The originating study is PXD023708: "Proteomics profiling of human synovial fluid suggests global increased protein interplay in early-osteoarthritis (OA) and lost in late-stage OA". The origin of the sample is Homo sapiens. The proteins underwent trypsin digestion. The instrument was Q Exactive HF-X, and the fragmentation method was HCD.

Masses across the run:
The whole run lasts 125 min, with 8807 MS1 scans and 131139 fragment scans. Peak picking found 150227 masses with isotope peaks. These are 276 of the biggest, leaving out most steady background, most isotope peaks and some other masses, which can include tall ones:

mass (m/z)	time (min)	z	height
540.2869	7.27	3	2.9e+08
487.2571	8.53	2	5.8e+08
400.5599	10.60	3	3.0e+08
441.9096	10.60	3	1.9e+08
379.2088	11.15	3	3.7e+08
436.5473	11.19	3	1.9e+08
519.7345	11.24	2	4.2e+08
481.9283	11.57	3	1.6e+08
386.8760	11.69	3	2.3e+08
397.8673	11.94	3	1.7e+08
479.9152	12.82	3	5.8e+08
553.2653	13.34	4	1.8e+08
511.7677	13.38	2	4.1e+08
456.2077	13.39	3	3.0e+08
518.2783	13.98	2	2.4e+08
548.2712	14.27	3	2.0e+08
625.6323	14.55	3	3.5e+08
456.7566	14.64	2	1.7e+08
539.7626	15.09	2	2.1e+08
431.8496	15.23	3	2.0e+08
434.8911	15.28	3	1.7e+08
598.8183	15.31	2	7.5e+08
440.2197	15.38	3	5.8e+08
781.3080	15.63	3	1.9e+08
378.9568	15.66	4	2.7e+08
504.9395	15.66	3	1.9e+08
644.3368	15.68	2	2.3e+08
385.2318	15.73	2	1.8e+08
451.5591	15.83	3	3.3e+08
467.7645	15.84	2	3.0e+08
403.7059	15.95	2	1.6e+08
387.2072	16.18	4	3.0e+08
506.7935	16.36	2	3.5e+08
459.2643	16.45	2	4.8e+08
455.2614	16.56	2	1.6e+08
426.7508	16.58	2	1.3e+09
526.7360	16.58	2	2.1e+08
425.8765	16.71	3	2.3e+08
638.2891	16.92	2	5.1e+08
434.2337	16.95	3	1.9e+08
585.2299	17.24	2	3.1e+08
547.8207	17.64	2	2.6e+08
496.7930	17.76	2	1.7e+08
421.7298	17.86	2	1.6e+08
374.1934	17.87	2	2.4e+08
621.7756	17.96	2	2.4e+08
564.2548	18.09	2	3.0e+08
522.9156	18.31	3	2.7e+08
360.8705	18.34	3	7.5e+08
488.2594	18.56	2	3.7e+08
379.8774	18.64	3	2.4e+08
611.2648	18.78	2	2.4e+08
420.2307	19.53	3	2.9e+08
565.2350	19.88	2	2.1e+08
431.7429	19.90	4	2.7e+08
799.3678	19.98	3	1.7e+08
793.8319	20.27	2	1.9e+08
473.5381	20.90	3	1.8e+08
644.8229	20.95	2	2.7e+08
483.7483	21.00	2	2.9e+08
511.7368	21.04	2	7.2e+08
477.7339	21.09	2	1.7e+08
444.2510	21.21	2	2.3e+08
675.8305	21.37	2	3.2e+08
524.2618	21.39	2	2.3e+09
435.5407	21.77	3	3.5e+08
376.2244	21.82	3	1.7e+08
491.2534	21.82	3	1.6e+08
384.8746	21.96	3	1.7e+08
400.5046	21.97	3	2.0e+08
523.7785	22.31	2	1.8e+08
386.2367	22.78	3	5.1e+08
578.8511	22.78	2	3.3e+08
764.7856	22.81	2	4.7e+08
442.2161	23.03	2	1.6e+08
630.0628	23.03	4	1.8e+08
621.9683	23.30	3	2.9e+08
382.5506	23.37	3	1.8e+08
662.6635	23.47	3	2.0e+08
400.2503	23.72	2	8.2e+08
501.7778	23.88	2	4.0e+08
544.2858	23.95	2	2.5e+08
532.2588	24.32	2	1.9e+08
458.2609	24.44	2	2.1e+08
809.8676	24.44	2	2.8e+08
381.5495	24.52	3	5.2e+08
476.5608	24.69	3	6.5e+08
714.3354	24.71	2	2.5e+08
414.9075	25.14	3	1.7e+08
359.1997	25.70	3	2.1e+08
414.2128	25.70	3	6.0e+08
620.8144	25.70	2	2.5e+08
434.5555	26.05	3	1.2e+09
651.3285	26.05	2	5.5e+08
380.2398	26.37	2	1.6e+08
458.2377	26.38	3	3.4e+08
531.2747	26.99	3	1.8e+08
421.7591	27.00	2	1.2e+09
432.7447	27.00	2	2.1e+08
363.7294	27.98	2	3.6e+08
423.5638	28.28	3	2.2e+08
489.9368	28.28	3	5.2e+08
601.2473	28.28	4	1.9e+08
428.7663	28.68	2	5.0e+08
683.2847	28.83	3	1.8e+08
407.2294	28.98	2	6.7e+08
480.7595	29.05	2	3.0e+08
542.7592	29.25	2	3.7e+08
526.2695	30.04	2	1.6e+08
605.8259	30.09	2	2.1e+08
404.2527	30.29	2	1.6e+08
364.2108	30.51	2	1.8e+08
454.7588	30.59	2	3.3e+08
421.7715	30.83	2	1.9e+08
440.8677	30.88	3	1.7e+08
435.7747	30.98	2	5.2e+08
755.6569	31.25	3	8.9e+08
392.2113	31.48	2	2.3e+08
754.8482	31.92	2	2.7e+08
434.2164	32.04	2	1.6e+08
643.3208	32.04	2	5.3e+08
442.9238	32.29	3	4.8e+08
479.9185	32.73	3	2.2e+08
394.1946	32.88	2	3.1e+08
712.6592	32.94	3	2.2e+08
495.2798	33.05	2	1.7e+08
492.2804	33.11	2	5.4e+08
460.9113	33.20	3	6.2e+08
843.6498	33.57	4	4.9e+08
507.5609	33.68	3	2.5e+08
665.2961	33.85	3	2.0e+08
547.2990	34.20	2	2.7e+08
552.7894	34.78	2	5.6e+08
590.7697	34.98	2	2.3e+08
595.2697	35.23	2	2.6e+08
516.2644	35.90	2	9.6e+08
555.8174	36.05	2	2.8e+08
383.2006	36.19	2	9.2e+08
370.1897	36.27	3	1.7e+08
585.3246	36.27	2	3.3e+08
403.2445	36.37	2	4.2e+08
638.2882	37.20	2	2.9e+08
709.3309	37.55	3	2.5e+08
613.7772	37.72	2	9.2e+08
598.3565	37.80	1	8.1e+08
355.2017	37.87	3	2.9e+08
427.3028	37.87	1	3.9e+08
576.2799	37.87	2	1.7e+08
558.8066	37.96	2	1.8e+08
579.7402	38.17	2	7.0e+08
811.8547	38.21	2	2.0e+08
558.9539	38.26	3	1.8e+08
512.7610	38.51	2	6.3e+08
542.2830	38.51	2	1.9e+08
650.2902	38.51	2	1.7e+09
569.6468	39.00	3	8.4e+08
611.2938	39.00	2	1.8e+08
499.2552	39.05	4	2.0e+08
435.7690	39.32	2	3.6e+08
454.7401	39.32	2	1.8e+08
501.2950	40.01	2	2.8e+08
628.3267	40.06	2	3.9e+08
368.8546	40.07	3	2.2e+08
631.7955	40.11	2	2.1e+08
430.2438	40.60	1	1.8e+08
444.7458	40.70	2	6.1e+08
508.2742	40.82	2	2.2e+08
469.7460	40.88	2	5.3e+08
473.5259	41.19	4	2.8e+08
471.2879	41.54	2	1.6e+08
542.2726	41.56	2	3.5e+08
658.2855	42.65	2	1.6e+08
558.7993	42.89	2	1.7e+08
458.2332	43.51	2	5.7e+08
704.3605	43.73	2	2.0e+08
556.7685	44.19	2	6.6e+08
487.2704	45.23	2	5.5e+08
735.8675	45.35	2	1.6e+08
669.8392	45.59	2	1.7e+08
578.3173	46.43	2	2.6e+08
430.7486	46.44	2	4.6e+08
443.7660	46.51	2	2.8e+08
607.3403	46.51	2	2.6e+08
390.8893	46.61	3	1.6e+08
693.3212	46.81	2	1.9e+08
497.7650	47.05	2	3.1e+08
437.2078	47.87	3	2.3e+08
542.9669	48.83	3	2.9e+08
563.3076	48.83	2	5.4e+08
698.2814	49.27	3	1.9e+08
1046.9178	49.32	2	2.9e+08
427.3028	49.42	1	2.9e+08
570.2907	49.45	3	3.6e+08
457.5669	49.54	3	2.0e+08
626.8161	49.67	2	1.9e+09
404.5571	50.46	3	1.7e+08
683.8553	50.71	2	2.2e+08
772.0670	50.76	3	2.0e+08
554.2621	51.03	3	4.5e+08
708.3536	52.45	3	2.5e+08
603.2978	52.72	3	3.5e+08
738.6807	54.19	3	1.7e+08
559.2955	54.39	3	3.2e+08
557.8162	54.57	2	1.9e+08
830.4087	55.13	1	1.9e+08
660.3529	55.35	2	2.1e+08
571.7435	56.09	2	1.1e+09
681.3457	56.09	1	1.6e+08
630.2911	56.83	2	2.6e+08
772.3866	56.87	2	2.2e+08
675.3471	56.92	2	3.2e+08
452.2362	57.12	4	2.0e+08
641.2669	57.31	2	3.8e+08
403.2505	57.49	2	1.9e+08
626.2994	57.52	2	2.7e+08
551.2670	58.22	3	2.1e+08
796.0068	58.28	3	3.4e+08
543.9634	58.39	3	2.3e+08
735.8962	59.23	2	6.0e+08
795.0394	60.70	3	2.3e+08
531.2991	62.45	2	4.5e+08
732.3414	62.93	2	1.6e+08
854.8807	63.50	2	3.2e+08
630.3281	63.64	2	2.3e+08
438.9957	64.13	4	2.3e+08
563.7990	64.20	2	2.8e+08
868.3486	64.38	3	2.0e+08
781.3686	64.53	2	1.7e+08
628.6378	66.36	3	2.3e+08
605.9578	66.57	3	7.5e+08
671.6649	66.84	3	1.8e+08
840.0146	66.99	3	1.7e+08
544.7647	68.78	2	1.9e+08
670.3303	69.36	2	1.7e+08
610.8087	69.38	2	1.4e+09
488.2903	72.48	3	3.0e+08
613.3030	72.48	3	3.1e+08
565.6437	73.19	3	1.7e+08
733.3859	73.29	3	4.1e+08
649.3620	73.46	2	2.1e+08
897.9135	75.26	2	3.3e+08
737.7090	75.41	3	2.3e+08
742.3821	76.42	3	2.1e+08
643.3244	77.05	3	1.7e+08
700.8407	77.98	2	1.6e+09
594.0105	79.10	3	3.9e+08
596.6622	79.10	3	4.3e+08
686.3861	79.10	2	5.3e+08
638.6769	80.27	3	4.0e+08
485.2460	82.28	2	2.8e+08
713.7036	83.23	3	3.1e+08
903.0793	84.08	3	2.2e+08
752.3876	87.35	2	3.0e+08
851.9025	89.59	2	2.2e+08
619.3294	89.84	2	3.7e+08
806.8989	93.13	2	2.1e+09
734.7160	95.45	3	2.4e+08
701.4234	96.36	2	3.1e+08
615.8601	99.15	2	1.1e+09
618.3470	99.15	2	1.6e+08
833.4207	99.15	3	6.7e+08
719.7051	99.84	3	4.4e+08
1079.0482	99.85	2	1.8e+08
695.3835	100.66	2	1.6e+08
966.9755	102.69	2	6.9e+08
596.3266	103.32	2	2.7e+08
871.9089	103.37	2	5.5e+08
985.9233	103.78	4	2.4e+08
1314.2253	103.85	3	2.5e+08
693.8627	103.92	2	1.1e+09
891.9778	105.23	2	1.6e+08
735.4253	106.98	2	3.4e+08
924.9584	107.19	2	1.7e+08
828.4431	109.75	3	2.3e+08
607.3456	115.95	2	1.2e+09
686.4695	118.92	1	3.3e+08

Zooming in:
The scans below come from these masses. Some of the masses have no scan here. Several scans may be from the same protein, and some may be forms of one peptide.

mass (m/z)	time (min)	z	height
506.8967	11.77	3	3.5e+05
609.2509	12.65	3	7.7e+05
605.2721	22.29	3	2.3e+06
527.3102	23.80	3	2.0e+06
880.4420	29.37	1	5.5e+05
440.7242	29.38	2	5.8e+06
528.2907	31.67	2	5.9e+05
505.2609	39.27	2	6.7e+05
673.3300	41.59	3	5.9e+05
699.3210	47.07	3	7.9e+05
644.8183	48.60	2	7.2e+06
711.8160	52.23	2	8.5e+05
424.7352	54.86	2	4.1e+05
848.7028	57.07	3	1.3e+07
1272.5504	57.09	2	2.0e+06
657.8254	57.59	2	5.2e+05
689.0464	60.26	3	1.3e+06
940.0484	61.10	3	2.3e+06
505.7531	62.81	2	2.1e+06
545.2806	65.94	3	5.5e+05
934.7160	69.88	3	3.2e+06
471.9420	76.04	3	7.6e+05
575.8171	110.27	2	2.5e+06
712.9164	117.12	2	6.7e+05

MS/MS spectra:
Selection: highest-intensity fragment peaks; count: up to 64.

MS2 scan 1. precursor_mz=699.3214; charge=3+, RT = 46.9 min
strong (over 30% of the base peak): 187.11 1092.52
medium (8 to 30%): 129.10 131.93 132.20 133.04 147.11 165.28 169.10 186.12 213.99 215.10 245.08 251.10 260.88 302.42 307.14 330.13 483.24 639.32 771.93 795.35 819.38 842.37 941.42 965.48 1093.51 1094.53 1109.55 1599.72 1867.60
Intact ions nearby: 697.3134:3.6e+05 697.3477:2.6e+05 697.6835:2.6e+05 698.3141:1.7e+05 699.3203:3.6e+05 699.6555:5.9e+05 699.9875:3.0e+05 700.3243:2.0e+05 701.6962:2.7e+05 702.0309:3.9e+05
Ions assigned: 129.10 (y1-18) | 133.04 (immonium C(cam)) | 147.11 (y1) | 187.11 (a2) | 215.10 (b2) | 245.08 (int(DE)) | 307.14 (y2) | 330.13 (b3) | 639.32 (y11^2) | 795.35 (y7) | 819.38 (y14^2) | 941.42 (y16^2) | 1092.52 (y10)
ID: DVDEC(+57.02)SLK(+57.02)PSIC(+57.02)GTAVC(+57.02)K
Probability: 40%
Close rivals: other [60%]
Source protein: Vitamin K-dependent protein S (PROS1, P07225), if the peptide is right

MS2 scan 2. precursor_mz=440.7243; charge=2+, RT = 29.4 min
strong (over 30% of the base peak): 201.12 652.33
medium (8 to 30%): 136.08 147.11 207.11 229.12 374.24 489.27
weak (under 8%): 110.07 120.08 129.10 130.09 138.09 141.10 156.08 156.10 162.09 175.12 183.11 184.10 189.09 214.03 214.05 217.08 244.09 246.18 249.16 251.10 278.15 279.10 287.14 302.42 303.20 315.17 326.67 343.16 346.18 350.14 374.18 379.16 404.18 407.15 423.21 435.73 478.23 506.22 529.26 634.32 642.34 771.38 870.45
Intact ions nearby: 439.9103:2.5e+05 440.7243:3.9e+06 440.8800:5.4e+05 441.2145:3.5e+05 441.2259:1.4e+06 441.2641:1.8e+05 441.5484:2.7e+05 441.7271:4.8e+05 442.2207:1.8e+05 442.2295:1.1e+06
Ions assigned: 129.10 (y1-18) | 130.09 (y1-17) | 136.08 (immonium Y) | 147.11 (y1) | 201.12 (a2) | 229.12 (b2) | 244.09 (int(DAG)) | 246.18 (y2) | 251.10 (int(YD-28)) | 279.10 (int(YD)) | 303.20 (y3) | 326.67 (y6^2) | 343.16 (int(DAGV)) | 350.14 (int(YDA)) | 374.24 (y4) | 407.15 (int(YDAG)) | 489.27 (y5) | 634.32 (y6-18) | 652.33 (y6)
ID: DLYDAGVK
Probability: 95%
Source protein: Annexin A2 (ANXA2, P07355) (or a close relative)

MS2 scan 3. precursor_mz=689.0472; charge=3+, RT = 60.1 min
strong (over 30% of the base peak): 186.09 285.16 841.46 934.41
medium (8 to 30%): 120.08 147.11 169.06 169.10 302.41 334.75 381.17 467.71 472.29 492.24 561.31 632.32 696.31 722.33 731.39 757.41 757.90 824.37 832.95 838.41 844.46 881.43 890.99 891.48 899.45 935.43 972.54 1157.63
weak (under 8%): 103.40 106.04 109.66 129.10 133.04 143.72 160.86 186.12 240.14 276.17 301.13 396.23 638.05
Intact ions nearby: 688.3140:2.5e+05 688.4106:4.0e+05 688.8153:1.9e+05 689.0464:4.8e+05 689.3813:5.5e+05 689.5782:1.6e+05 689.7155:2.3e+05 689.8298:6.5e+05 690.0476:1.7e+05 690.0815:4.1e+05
Ions assigned: 133.04 (immonium C(cam)) | 169.06 (b2-17) | 169.10 (int(PA)) | 186.09 (b2) | 276.17 (y2) | 285.16 (b3) | 396.23 (int(PALN)) | 472.29 (y4) | 632.32 (y5) | 731.39 (y6) | 757.41 (y12^2) | 832.95 (y14-17^2) | 841.46 (y14^2) | 844.46 (y7) | 890.99 (y15^2) | 972.54 (y8) | 1157.63 (y9)
ID: GQVVPALNEK(+57.02)QLVC(+57.02)PVTR
Probability: 70%
Close rivals: other [30%]
Source protein: Carboxypeptidase N subunit 2 (CPN2, P22792), if the peptide is right

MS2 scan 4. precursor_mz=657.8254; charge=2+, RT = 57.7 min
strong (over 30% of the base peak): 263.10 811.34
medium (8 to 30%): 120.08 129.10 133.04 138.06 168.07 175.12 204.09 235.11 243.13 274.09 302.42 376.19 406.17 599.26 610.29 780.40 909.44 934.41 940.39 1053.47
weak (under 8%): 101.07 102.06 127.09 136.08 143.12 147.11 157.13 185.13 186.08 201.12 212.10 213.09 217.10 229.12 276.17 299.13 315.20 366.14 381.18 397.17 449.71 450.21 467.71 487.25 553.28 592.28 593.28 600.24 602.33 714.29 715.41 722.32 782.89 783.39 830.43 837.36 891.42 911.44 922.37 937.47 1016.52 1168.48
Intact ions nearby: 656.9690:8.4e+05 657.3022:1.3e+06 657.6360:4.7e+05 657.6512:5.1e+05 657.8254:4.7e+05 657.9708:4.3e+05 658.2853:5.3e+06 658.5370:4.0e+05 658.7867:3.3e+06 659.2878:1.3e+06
Ions assigned: 101.07 (immonium Q) | 102.06 (immonium E) | 127.09 (a2) | 175.12 (y1) | 212.10 (b3) | 299.13 (b4) | 600.24 (b6) | 602.33 (y5) | 715.41 (y6) | 830.43 (y7) | 1016.52 (y8)
ID: (+26.02)-AGGSWDLAVQER
Probability: 35%
Close rivals: other [65%]
Source protein: Carboxypeptidase N subunit 2 (CPN2, P22792), if the peptide is right

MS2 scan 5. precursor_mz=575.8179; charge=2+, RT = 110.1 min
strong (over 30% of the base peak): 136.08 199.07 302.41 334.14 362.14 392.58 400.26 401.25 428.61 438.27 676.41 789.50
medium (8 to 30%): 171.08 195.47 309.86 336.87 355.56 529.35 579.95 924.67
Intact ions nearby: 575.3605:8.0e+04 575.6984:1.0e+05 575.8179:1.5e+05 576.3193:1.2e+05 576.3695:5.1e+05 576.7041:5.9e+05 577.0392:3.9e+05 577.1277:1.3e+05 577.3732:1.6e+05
Ions assigned: 334.14 (a3) | 362.14 (b3) | 529.35 (y4) | 676.41 (y5) | 789.50 (y6)
ID: TMEIFQLLR
Probability: 70%
Close rivals: other [30%]
Source protein: Mediator of RNA polymerase II transcription subunit 30 (MED30, Q96HR3), if the peptide is right

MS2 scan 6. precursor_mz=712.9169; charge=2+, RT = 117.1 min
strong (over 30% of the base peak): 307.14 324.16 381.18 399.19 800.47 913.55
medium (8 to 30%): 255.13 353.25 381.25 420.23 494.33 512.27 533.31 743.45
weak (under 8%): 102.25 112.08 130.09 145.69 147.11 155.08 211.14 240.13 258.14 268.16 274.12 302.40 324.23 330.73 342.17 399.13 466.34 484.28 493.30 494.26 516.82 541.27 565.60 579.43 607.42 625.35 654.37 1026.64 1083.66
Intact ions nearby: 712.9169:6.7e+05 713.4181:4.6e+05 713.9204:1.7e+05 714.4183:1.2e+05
Ions assigned: nothing assigned
ID: no confident match

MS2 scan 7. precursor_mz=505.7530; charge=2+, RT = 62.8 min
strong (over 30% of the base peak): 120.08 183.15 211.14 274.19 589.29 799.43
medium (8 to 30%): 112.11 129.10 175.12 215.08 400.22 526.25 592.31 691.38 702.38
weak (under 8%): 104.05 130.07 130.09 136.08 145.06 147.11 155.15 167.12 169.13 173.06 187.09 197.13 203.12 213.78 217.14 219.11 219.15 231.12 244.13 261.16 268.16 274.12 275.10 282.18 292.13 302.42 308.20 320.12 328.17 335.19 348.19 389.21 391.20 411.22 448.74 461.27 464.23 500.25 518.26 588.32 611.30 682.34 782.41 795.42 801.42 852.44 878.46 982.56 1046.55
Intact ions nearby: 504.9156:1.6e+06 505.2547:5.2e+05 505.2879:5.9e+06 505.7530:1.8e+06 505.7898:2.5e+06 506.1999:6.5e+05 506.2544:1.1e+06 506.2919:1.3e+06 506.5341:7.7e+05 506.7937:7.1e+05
Ions assigned: 104.05 (immonium M) | 120.08 (immonium F) | 129.10 (y1-18) | 130.09 (y1-17) | 145.06 (a2) | 147.11 (y1) | 173.06 (b2) | 244.13 (y2-17) | 261.16 (y2) | 292.13 (a3) | 320.12 (b3) | 348.19 (y3) | 461.27 (y4) | 592.31 (y5) | 691.38 (y6)
ID: N(+0.98)GFVMLSNK
Probability: 98%
Source protein: Vitamin K-dependent protein S (PROS1, P07225)

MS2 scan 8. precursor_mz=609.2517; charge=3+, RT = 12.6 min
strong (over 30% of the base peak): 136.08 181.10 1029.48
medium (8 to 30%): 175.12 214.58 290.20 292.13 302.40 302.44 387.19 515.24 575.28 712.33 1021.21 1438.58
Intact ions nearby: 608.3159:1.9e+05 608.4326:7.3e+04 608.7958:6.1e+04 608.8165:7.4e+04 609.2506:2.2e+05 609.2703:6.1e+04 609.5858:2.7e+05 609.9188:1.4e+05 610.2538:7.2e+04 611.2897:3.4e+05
Ions assigned: 136.08 (immonium Y) | 175.12 (y1) | 292.13 (b2) | 387.19 (y3) | 515.24 (y9^2) | 575.28 (y5) | 712.33 (y6) | 1029.48 (y9)
ID: YQC(+57.02)AC(+57.02)NPGYHSTPDR
Probability: 90%
Source protein: Fibrillin-1 (FBN1, P35555)

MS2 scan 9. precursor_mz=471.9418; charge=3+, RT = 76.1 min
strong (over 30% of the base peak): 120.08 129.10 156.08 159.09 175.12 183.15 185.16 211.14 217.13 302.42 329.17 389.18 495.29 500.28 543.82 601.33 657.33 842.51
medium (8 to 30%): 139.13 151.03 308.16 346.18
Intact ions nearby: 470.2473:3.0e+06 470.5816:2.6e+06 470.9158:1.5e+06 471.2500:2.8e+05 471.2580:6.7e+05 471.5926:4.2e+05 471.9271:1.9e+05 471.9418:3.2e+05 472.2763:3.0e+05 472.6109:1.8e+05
Ions assigned: 120.08 (immonium F) | 175.12 (y1) | 185.16 (a2) | 346.18 (int(PFT)) | 495.29 (y8^2) | 500.28 (y4) | 543.82 (y9^2) | 601.33 (y10^2) | 842.51 (y7)
ID: VLDPFTIKPLDR
Probability: 98%
Source protein: Transketolase (TKT, P29401)

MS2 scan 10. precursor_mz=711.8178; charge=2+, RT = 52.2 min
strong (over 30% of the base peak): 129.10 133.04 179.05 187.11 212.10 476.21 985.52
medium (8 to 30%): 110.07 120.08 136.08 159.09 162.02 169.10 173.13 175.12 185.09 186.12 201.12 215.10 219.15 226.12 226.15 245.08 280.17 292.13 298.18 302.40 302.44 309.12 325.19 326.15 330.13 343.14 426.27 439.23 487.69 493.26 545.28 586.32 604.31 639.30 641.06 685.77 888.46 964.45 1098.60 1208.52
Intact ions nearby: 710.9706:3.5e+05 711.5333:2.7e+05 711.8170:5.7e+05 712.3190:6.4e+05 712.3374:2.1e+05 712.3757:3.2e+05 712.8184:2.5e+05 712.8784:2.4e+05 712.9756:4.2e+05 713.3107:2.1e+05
Ions assigned: 133.04 (immonium C(cam)) | 179.05 (y1) | 187.11 (a2) | 215.10 (b2) | 292.13 (y2) | 330.13 (b3) | 426.27 (int(SLKP)) | 476.21 (y4) | 604.31 (y5) | 964.45 (y8) | 1208.52 (y10)
ID: DVDEC(+57.02)SLKPSIC(+57.02)
Probability: 99%
Source protein: Vitamin K-dependent protein S (PROS1, P07225)

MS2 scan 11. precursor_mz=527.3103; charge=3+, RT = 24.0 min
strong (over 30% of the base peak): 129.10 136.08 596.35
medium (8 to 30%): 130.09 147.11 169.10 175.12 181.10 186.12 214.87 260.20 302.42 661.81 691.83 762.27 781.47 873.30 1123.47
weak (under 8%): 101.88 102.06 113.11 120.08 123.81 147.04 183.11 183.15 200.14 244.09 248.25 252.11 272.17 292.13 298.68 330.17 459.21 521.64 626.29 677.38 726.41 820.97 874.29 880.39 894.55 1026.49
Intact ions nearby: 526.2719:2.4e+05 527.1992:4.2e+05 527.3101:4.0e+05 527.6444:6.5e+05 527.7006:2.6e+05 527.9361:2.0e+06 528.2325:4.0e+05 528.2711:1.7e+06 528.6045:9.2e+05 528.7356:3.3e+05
Ions assigned: 102.06 (immonium E) | 175.12 (y1) | 272.17 (y2) | 298.68 (y5^2) | 521.64 (parent-17^3) | 596.35 (y5) | 726.41 (y12^2) | 781.47 (y6) | 894.55 (y7)
ID: KVESELIK(+57.02)PINPR
Probability: 90%
Source protein: Vitamin K-dependent protein S (PROS1, P07225)

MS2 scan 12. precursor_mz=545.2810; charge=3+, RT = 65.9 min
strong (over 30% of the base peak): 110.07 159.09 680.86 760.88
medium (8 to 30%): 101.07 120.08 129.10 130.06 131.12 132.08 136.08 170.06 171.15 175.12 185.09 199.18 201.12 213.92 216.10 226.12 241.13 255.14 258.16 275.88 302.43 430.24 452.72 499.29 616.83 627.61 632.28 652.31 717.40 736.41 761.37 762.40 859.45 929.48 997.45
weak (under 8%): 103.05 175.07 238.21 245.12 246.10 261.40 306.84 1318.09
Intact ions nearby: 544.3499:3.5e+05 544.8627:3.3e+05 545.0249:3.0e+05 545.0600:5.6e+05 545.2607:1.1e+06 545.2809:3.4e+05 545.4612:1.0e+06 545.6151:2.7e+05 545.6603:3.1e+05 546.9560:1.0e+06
Ions assigned: 101.07 (immonium Q) | 120.08 (immonium F) | 175.12 (y1) | 255.14 (y2-17) | 499.29 (y5) | 616.83 (y11^2) | 680.86 (y12^2) | 717.40 (y7) | 760.88 (y13^2) | 929.48 (y9)
ID: LC(+57.02)QFRPDAFGGLPR
Probability: 99%
Source protein: Carboxypeptidase N subunit 2 (CPN2, P22792)

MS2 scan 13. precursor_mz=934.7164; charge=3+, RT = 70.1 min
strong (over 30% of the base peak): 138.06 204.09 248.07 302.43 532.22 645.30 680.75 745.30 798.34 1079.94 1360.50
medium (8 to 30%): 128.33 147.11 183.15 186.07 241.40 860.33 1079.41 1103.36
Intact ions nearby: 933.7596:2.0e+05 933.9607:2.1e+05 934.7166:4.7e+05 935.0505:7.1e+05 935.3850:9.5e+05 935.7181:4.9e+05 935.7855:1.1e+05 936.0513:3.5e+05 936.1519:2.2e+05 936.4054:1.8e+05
Ions assigned: 147.11 (y1) | 248.07 (b2) | 532.22 (b5) | 645.30 (b6) | 680.75 (y11^2) | 745.30 (y6) | 860.33 (y7) | 1079.41 (y18^2) | 1360.50 (y11)
ID: SC(+57.02)VNAIPDQC(+57.02)SPLPC(+57.02)NEDGYMSC(+57.02)K
Probability: 90%
Source protein: Vitamin K-dependent protein S (PROS1, P07225)

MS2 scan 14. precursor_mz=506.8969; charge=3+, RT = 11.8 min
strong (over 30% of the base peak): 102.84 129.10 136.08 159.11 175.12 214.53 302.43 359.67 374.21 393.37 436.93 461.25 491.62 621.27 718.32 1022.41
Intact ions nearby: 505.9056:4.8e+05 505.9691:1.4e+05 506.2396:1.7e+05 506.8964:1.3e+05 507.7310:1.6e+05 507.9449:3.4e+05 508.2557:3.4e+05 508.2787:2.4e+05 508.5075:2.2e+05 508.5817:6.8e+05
Ions assigned: 136.08 (immonium Y) | 175.12 (y1) | 359.67 (y7^2) | 374.21 (y4) | 461.25 (y5) | 621.27 (y6) | 718.32 (y7)
ID: AHQDVSYPC(+57.02)SGAAR
Probability: 90%
Source protein: Collagen alpha-2(XI) chain (COL11A2, P13942)

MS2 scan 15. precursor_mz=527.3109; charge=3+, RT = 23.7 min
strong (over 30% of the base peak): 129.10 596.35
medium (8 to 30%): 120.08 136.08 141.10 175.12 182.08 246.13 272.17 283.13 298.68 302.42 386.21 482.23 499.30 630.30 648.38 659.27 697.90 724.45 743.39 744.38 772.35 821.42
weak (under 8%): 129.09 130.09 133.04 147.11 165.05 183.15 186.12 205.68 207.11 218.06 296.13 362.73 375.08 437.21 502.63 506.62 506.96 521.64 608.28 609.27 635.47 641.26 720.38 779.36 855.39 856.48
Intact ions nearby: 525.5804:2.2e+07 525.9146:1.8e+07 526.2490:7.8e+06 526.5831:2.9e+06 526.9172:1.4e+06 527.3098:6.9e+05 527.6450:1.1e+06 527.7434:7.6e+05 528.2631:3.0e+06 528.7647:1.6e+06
The same precursor as scan 11 and at about the same time. A modification may sit on another residue here, which would move the fragments between the two sites. Recurring here: scan 11's y1, y2, y5 and y5^2.
Ions assigned: 175.12 (y1) | 272.17 (y2) | 298.68 (y5^2) | 362.73 (y6^2) | 386.21 (y3) | 499.30 (y4) | 521.64 (parent-17^3) | 596.35 (y5) | 630.30 (b5) | 648.38 (y11^2) | 697.90 (y12^2) | 724.45 (y6) | 743.39 (b6) | 856.48 (b7)
ID: K(+57.02)VESELIKPINPR
Probability: 80%
Close rivals: other [20%]
Source protein: Vitamin K-dependent protein S (PROS1, P07225), if the peptide is right

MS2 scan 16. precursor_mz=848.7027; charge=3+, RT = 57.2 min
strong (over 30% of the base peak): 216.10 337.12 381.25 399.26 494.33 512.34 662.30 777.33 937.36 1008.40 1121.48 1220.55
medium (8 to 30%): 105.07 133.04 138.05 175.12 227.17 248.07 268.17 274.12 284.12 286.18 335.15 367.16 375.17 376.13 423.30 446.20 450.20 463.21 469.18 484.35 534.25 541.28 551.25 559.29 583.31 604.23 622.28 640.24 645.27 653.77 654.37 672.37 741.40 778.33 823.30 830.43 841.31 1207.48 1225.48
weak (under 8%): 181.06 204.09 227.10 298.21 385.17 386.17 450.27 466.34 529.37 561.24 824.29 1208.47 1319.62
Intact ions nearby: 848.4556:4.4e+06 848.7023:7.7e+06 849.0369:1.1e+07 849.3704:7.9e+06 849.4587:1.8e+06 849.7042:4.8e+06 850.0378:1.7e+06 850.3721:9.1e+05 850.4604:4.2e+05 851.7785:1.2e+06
Ions assigned: 133.04 (immonium C(cam)) | 175.12 (y1) | 216.10 (b2) | 227.10 (int(PE)) | 284.12 (int(PEG)) | 335.15 (y2) | 376.13 (b3) | 385.17 (int(PEGT)) | 463.21 (y3) | 469.18 (y7^2) | 534.25 (y4) | 561.24 (y9^2) | 583.31 (int(PEGTVV)) | 640.24 (b5) | 645.27 (y5-17) | 662.30 (y5) | 777.33 (y6) | 823.30 (b7-18) | 824.29 (b7-17) | 841.31 (b7) | 937.36 (y7) | 1008.40 (y8) | 1121.48 (y9) | 1207.48 (b11-18) | 1220.55 (y10) | 1225.48 (b11) | 1319.62 (y11)
ID: SQC(+57.02)TYSNPEGTVVLAC(+57.02)DQAQC(+57.02)R
Probability: 99%
Source protein: Carboxypeptidase N subunit 2 (CPN2, P22792)

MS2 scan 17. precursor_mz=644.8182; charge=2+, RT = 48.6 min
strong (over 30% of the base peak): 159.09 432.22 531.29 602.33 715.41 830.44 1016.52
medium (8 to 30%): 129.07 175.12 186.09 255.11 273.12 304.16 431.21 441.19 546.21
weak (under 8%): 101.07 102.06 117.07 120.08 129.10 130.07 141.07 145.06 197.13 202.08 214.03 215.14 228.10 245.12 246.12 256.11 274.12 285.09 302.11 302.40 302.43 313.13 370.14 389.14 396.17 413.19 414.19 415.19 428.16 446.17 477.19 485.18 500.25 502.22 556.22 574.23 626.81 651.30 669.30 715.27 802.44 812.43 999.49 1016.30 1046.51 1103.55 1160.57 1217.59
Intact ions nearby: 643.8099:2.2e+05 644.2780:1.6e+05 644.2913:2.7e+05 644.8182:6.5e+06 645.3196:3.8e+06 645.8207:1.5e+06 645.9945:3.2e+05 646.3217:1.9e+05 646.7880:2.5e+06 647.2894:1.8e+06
Ions assigned: 101.07 (a2) | 102.06 (immonium E) | 117.07 (int(GS-28)) | 129.07 (b2) | 145.06 (int(GS)) | 159.09 (immonium W) | 175.12 (y1) | 186.09 (b3) | 202.08 (int(GGS)) | 245.12 (a4) | 246.12 (int(SW-28)) | 255.11 (b4-18) | 256.11 (int(SW-18)) | 273.12 (b4) | 274.12 (int(SW)) | 302.11 (int(WD)) | 304.16 (y2) | 389.14 (int(SWD)) | 415.19 (y3-17) | 432.22 (y3) | 441.19 (b5-18) | 446.17 (int(GSWD)) | 500.25 (y8-17^2) | 531.29 (y4) | 556.22 (b6-18) | 574.23 (b6) | 602.33 (y5) | 669.30 (b7-18) | 715.41 (y6) | 812.43 (y7-18) | 830.44 (y7) | 999.49 (y8-17) | 1016.52 (y8) | 1103.55 (y9) | 1160.57 (y10) | 1217.59 (y11)
ID: AGGSWDLAVQER
Probability: 99%
Source protein: Carboxypeptidase N subunit 2 (CPN2, P22792)

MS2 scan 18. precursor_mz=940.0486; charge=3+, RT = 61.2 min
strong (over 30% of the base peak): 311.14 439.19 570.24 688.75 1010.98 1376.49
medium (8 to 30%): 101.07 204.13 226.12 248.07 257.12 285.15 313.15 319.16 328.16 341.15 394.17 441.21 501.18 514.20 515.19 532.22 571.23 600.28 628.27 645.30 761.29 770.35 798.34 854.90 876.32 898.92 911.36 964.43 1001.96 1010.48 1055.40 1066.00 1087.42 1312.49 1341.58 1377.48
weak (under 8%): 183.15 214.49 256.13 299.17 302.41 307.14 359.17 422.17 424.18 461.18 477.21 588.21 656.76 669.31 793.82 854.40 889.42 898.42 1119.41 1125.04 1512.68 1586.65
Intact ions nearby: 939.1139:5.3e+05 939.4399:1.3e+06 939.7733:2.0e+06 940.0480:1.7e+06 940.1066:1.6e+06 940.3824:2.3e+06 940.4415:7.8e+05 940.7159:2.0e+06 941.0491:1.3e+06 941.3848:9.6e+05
Compared with scan 13, this peptide measures about 16.00 Da heavier. Recurring here: that scan's b2, b5 and b6. Moved by the same mass, divided by the ion's charge: scan 13's y6 to 761.29, y7 to 876.32, y11 to 1376.49, y11^2 to 688.75, y18^2 to 1087.42.
Ions assigned: 101.07 (immonium Q) | 248.07 (b2) | 285.15 (int(VNA)) | 299.17 (int(NAI)) | 307.14 (y2) | 341.15 (int(PDQ)) | 394.17 (y3) | 461.18 (b4) | 477.21 (y4-64) | 501.18 (int(PDQC(+57.02))) | 514.20 (b5-18) | 515.19 (b5-17) | 532.22 (b5) | 588.21 (int(PDQC(+57.02)S)) | 628.27 (b6-17) | 645.30 (b6) | 688.75 (y11^2) | 761.29 (y6) | 793.82 (y13^2) | 876.32 (y7) | 1087.42 (y18^2) | 1119.41 (y9) | 1312.49 (y11-64) | 1376.49 (y11) | 1586.65 (y13)
ID: SC(+57.02)VNAIPDQC(+57.02)SPLPC(+57.02)NEDGYM(+15.99)SC(+57.02)K
Probability: 90%
Source protein: Vitamin K-dependent protein S (PROS1, P07225)

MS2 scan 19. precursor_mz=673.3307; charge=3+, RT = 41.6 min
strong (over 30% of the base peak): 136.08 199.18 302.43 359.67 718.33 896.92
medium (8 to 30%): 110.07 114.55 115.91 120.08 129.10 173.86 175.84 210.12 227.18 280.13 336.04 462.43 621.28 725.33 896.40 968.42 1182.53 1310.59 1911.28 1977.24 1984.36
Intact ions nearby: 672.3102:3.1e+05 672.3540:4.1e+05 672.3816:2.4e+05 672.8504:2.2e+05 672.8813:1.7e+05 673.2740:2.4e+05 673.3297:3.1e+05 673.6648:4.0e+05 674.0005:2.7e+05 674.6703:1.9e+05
Relative to scan 14, this peptide measures about 499.30 Da heavier. Shared peaks include that scan's y6, y7 and y7^2.
Ions assigned: 110.07 (immonium H) | 136.08 (immonium Y) | 199.18 (a2) | 227.18 (b2) | 359.67 (y7^2) | 621.28 (y6) | 718.33 (y7) | 896.40 (y17^2) | 968.42 (y9) | 1182.53 (y11) | 1310.59 (y12)
ID: LLSVSAHQDVSYPC(+57.02)SGAAR
Probability: 90%
Source protein: Collagen alpha-2(XI) chain (COL11A2, P13942)

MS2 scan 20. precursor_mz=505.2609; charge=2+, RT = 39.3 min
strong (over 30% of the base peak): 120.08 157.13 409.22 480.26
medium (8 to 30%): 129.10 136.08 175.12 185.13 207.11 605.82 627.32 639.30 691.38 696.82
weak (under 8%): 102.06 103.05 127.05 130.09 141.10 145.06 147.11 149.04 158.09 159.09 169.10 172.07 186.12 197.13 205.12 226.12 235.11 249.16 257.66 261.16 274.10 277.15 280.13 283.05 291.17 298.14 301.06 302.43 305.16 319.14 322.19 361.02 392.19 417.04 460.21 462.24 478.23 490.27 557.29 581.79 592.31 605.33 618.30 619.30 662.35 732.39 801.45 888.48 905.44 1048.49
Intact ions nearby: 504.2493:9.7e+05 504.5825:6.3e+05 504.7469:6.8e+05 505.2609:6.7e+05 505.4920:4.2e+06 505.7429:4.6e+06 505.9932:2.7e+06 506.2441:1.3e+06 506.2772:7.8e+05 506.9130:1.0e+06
Compared with scan 7, this peptide measures about 0.98 Da lighter. Recurring here: scan 7's y1, y2, y5 and y6. Moved by the same mass: that scan's b2 to 172.07, b3 to 319.14.
Ions assigned: 120.08 (immonium F) | 129.10 (y1-18) | 130.09 (y1-17) | 147.11 (y1) | 172.07 (b2) | 261.16 (y2) | 319.14 (b3) | 592.31 (y5) | 691.38 (y6)
ID: NGFVMLSNK
Probability: 95%
Source protein: Vitamin K-dependent protein S (PROS1, P07225)

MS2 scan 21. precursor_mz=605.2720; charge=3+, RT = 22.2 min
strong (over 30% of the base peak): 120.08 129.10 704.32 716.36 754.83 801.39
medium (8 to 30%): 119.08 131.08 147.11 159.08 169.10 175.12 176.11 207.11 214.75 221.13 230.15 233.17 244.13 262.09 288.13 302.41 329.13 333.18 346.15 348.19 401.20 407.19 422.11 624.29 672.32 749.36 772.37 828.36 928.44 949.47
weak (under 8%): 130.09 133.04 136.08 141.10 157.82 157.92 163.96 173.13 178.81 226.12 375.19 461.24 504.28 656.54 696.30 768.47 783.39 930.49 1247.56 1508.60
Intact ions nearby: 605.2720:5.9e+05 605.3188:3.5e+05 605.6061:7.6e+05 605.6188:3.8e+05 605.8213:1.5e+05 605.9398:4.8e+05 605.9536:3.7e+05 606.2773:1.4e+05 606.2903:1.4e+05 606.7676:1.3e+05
Ions assigned: 120.08 (immonium F) | 129.10 (y1-18) | 130.09 (y1-17) | 131.08 (a2) | 133.04 (immonium C(cam)) | 147.11 (y1) | 159.08 (b2) | 262.09 (int(TC(+57.02))) | 288.13 (b3-18) | 333.18 (y3) | 346.15 (int(C(+57.02)K(+57.02))) | 401.20 (y7^2) | 407.19 (b4) | 461.24 (y4) | 624.29 (y10^2) | 704.32 (y11^2) | 754.83 (y12^2) | 783.39 (y7-18) | 801.39 (y7) | 828.36 (y13^2)
ID: ASFTC(+57.02)TC(+57.02)K(+57.02)PGWQGEK
Probability: 75%
Close rivals: other [25%]
Source protein: Vitamin K-dependent protein S (PROS1, P07225), if the peptide is right

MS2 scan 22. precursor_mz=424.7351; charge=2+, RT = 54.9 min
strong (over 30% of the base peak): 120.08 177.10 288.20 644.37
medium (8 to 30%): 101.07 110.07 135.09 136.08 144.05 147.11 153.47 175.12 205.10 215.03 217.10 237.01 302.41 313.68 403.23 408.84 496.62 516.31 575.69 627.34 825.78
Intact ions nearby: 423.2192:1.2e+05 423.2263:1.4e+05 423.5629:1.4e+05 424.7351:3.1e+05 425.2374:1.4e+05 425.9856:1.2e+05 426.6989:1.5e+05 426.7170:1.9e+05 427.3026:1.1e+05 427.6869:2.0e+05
Ions assigned: 101.07 (immonium Q) | 120.08 (immonium F) | 175.12 (y1) | 177.10 (a2) | 205.10 (b2) | 288.20 (y2) | 313.68 (y5-18^2) | 403.23 (y3) | 516.31 (y4) | 627.34 (y5-17) | 644.37 (y5)
ID: GFQLDLR
Probability: 90%
Source protein: Fibrillin-1 (FBN1, P35555)

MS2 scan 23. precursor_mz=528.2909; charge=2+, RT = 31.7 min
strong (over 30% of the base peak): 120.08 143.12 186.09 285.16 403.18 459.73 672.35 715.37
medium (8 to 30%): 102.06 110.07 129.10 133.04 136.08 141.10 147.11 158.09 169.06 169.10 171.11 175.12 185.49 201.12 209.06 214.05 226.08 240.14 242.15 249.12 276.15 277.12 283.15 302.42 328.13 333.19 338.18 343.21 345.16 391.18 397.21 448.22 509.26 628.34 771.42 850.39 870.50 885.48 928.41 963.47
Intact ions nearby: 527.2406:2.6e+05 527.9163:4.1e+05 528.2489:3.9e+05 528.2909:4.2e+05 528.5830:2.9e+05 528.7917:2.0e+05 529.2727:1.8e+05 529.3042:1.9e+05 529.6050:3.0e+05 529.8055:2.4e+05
Ions assigned: 102.06 (immonium E) | 129.10 (y1-18) | 147.11 (y1) | 158.09 (a2) | 169.06 (b2-17) | 186.09 (b2) | 276.15 (y2) | 285.16 (b3) | 391.18 (y3) | 397.21 (int(PALN(+0.98))) | 672.35 (y6) | 771.42 (y7) | 870.50 (y8)
ID: GQVVPALN(+0.98)EK
Probability: 99%
Source protein: Carboxypeptidase N subunit 2 (CPN2, P22792)

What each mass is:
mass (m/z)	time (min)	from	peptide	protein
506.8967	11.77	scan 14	AHQDVSYPC(+57.02)SGAAR	COL11A2
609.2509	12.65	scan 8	YQC(+57.02)AC(+57.02)NPGYHSTPDR	FBN1
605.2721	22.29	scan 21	ASFTC(+57.02)TC(+57.02)K(+57.02)PGWQGEK (uncertain)	PROS1, if the peptide is right
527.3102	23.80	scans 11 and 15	KVESELIK(+57.02)PINPR	PROS1
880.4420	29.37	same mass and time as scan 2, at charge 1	DLYDAGVK	ANXA2 (or a close relative)
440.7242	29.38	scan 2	DLYDAGVK	ANXA2 (or a close relative)
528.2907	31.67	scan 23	GQVVPALN(+0.98)EK	CPN2
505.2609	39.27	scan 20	NGFVMLSNK	PROS1
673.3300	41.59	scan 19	LLSVSAHQDVSYPC(+57.02)SGAAR	COL11A2
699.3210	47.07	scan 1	DVDEC(+57.02)SLK(+57.02)PSIC(+57.02)GTAVC(+57.02)K (only a guess)	PROS1, if the peptide is right
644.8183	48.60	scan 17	AGGSWDLAVQER	CPN2
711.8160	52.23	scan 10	DVDEC(+57.02)SLKPSIC(+57.02)	PROS1
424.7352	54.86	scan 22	GFQLDLR	FBN1
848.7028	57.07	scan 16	SQC(+57.02)TYSNPEGTVVLAC(+57.02)DQAQC(+57.02)R	CPN2
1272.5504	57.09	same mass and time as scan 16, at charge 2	SQC(+57.02)TYSNPEGTVVLAC(+57.02)DQAQC(+57.02)R	CPN2
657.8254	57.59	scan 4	(+26.02)-AGGSWDLAVQER (only a guess)	CPN2, if the peptide is right
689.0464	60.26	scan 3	GQVVPALNEK(+57.02)QLVC(+57.02)PVTR (uncertain)	CPN2, if the peptide is right
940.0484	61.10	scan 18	SC(+57.02)VNAIPDQC(+57.02)SPLPC(+57.02)NEDGYM(+15.99)SC(+57.02)K	PROS1
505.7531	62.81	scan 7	N(+0.98)GFVMLSNK	PROS1
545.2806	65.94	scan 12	LC(+57.02)QFRPDAFGGLPR	CPN2
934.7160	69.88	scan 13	SC(+57.02)VNAIPDQC(+57.02)SPLPC(+57.02)NEDGYMSC(+57.02)K	PROS1
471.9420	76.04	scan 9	VLDPFTIKPLDR	TKT
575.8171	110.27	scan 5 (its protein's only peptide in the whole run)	TMEIFQLLR (uncertain)	MED30, if the peptide is right (rests on one peptide)
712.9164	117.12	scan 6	not assigned	-

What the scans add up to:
- Scans 7, 10, 11, 13, 18 and 20: 4 peptides of Vitamin K-dependent protein S (PROS1, P07225). These scans cover residues 112-135, 188-196, 201-212 and 433-445 of its 676 residues. Scans 1, 15 and 21 may belong here too.
- Scans 8 and 22: 2 peptides of Fibrillin-1 (FBN1, P35555). These scans cover residues 479-485 and 1178-1192 of its 2871 residues.
- Scans 12, 16, 17 and 23: 4 peptides of Carboxypeptidase N subunit 2 (CPN2, P22792). These scans cover residues 85-98, 432-441, 464-475 and 479-500 of its 545 residues. Scans 3 and 4 may belong here too.
- Scans 14 and 19: 2 peptides of Collagen alpha-2(XI) chain (COL11A2, P13942). These scans cover residues 1642-1660 of its 1736 residues.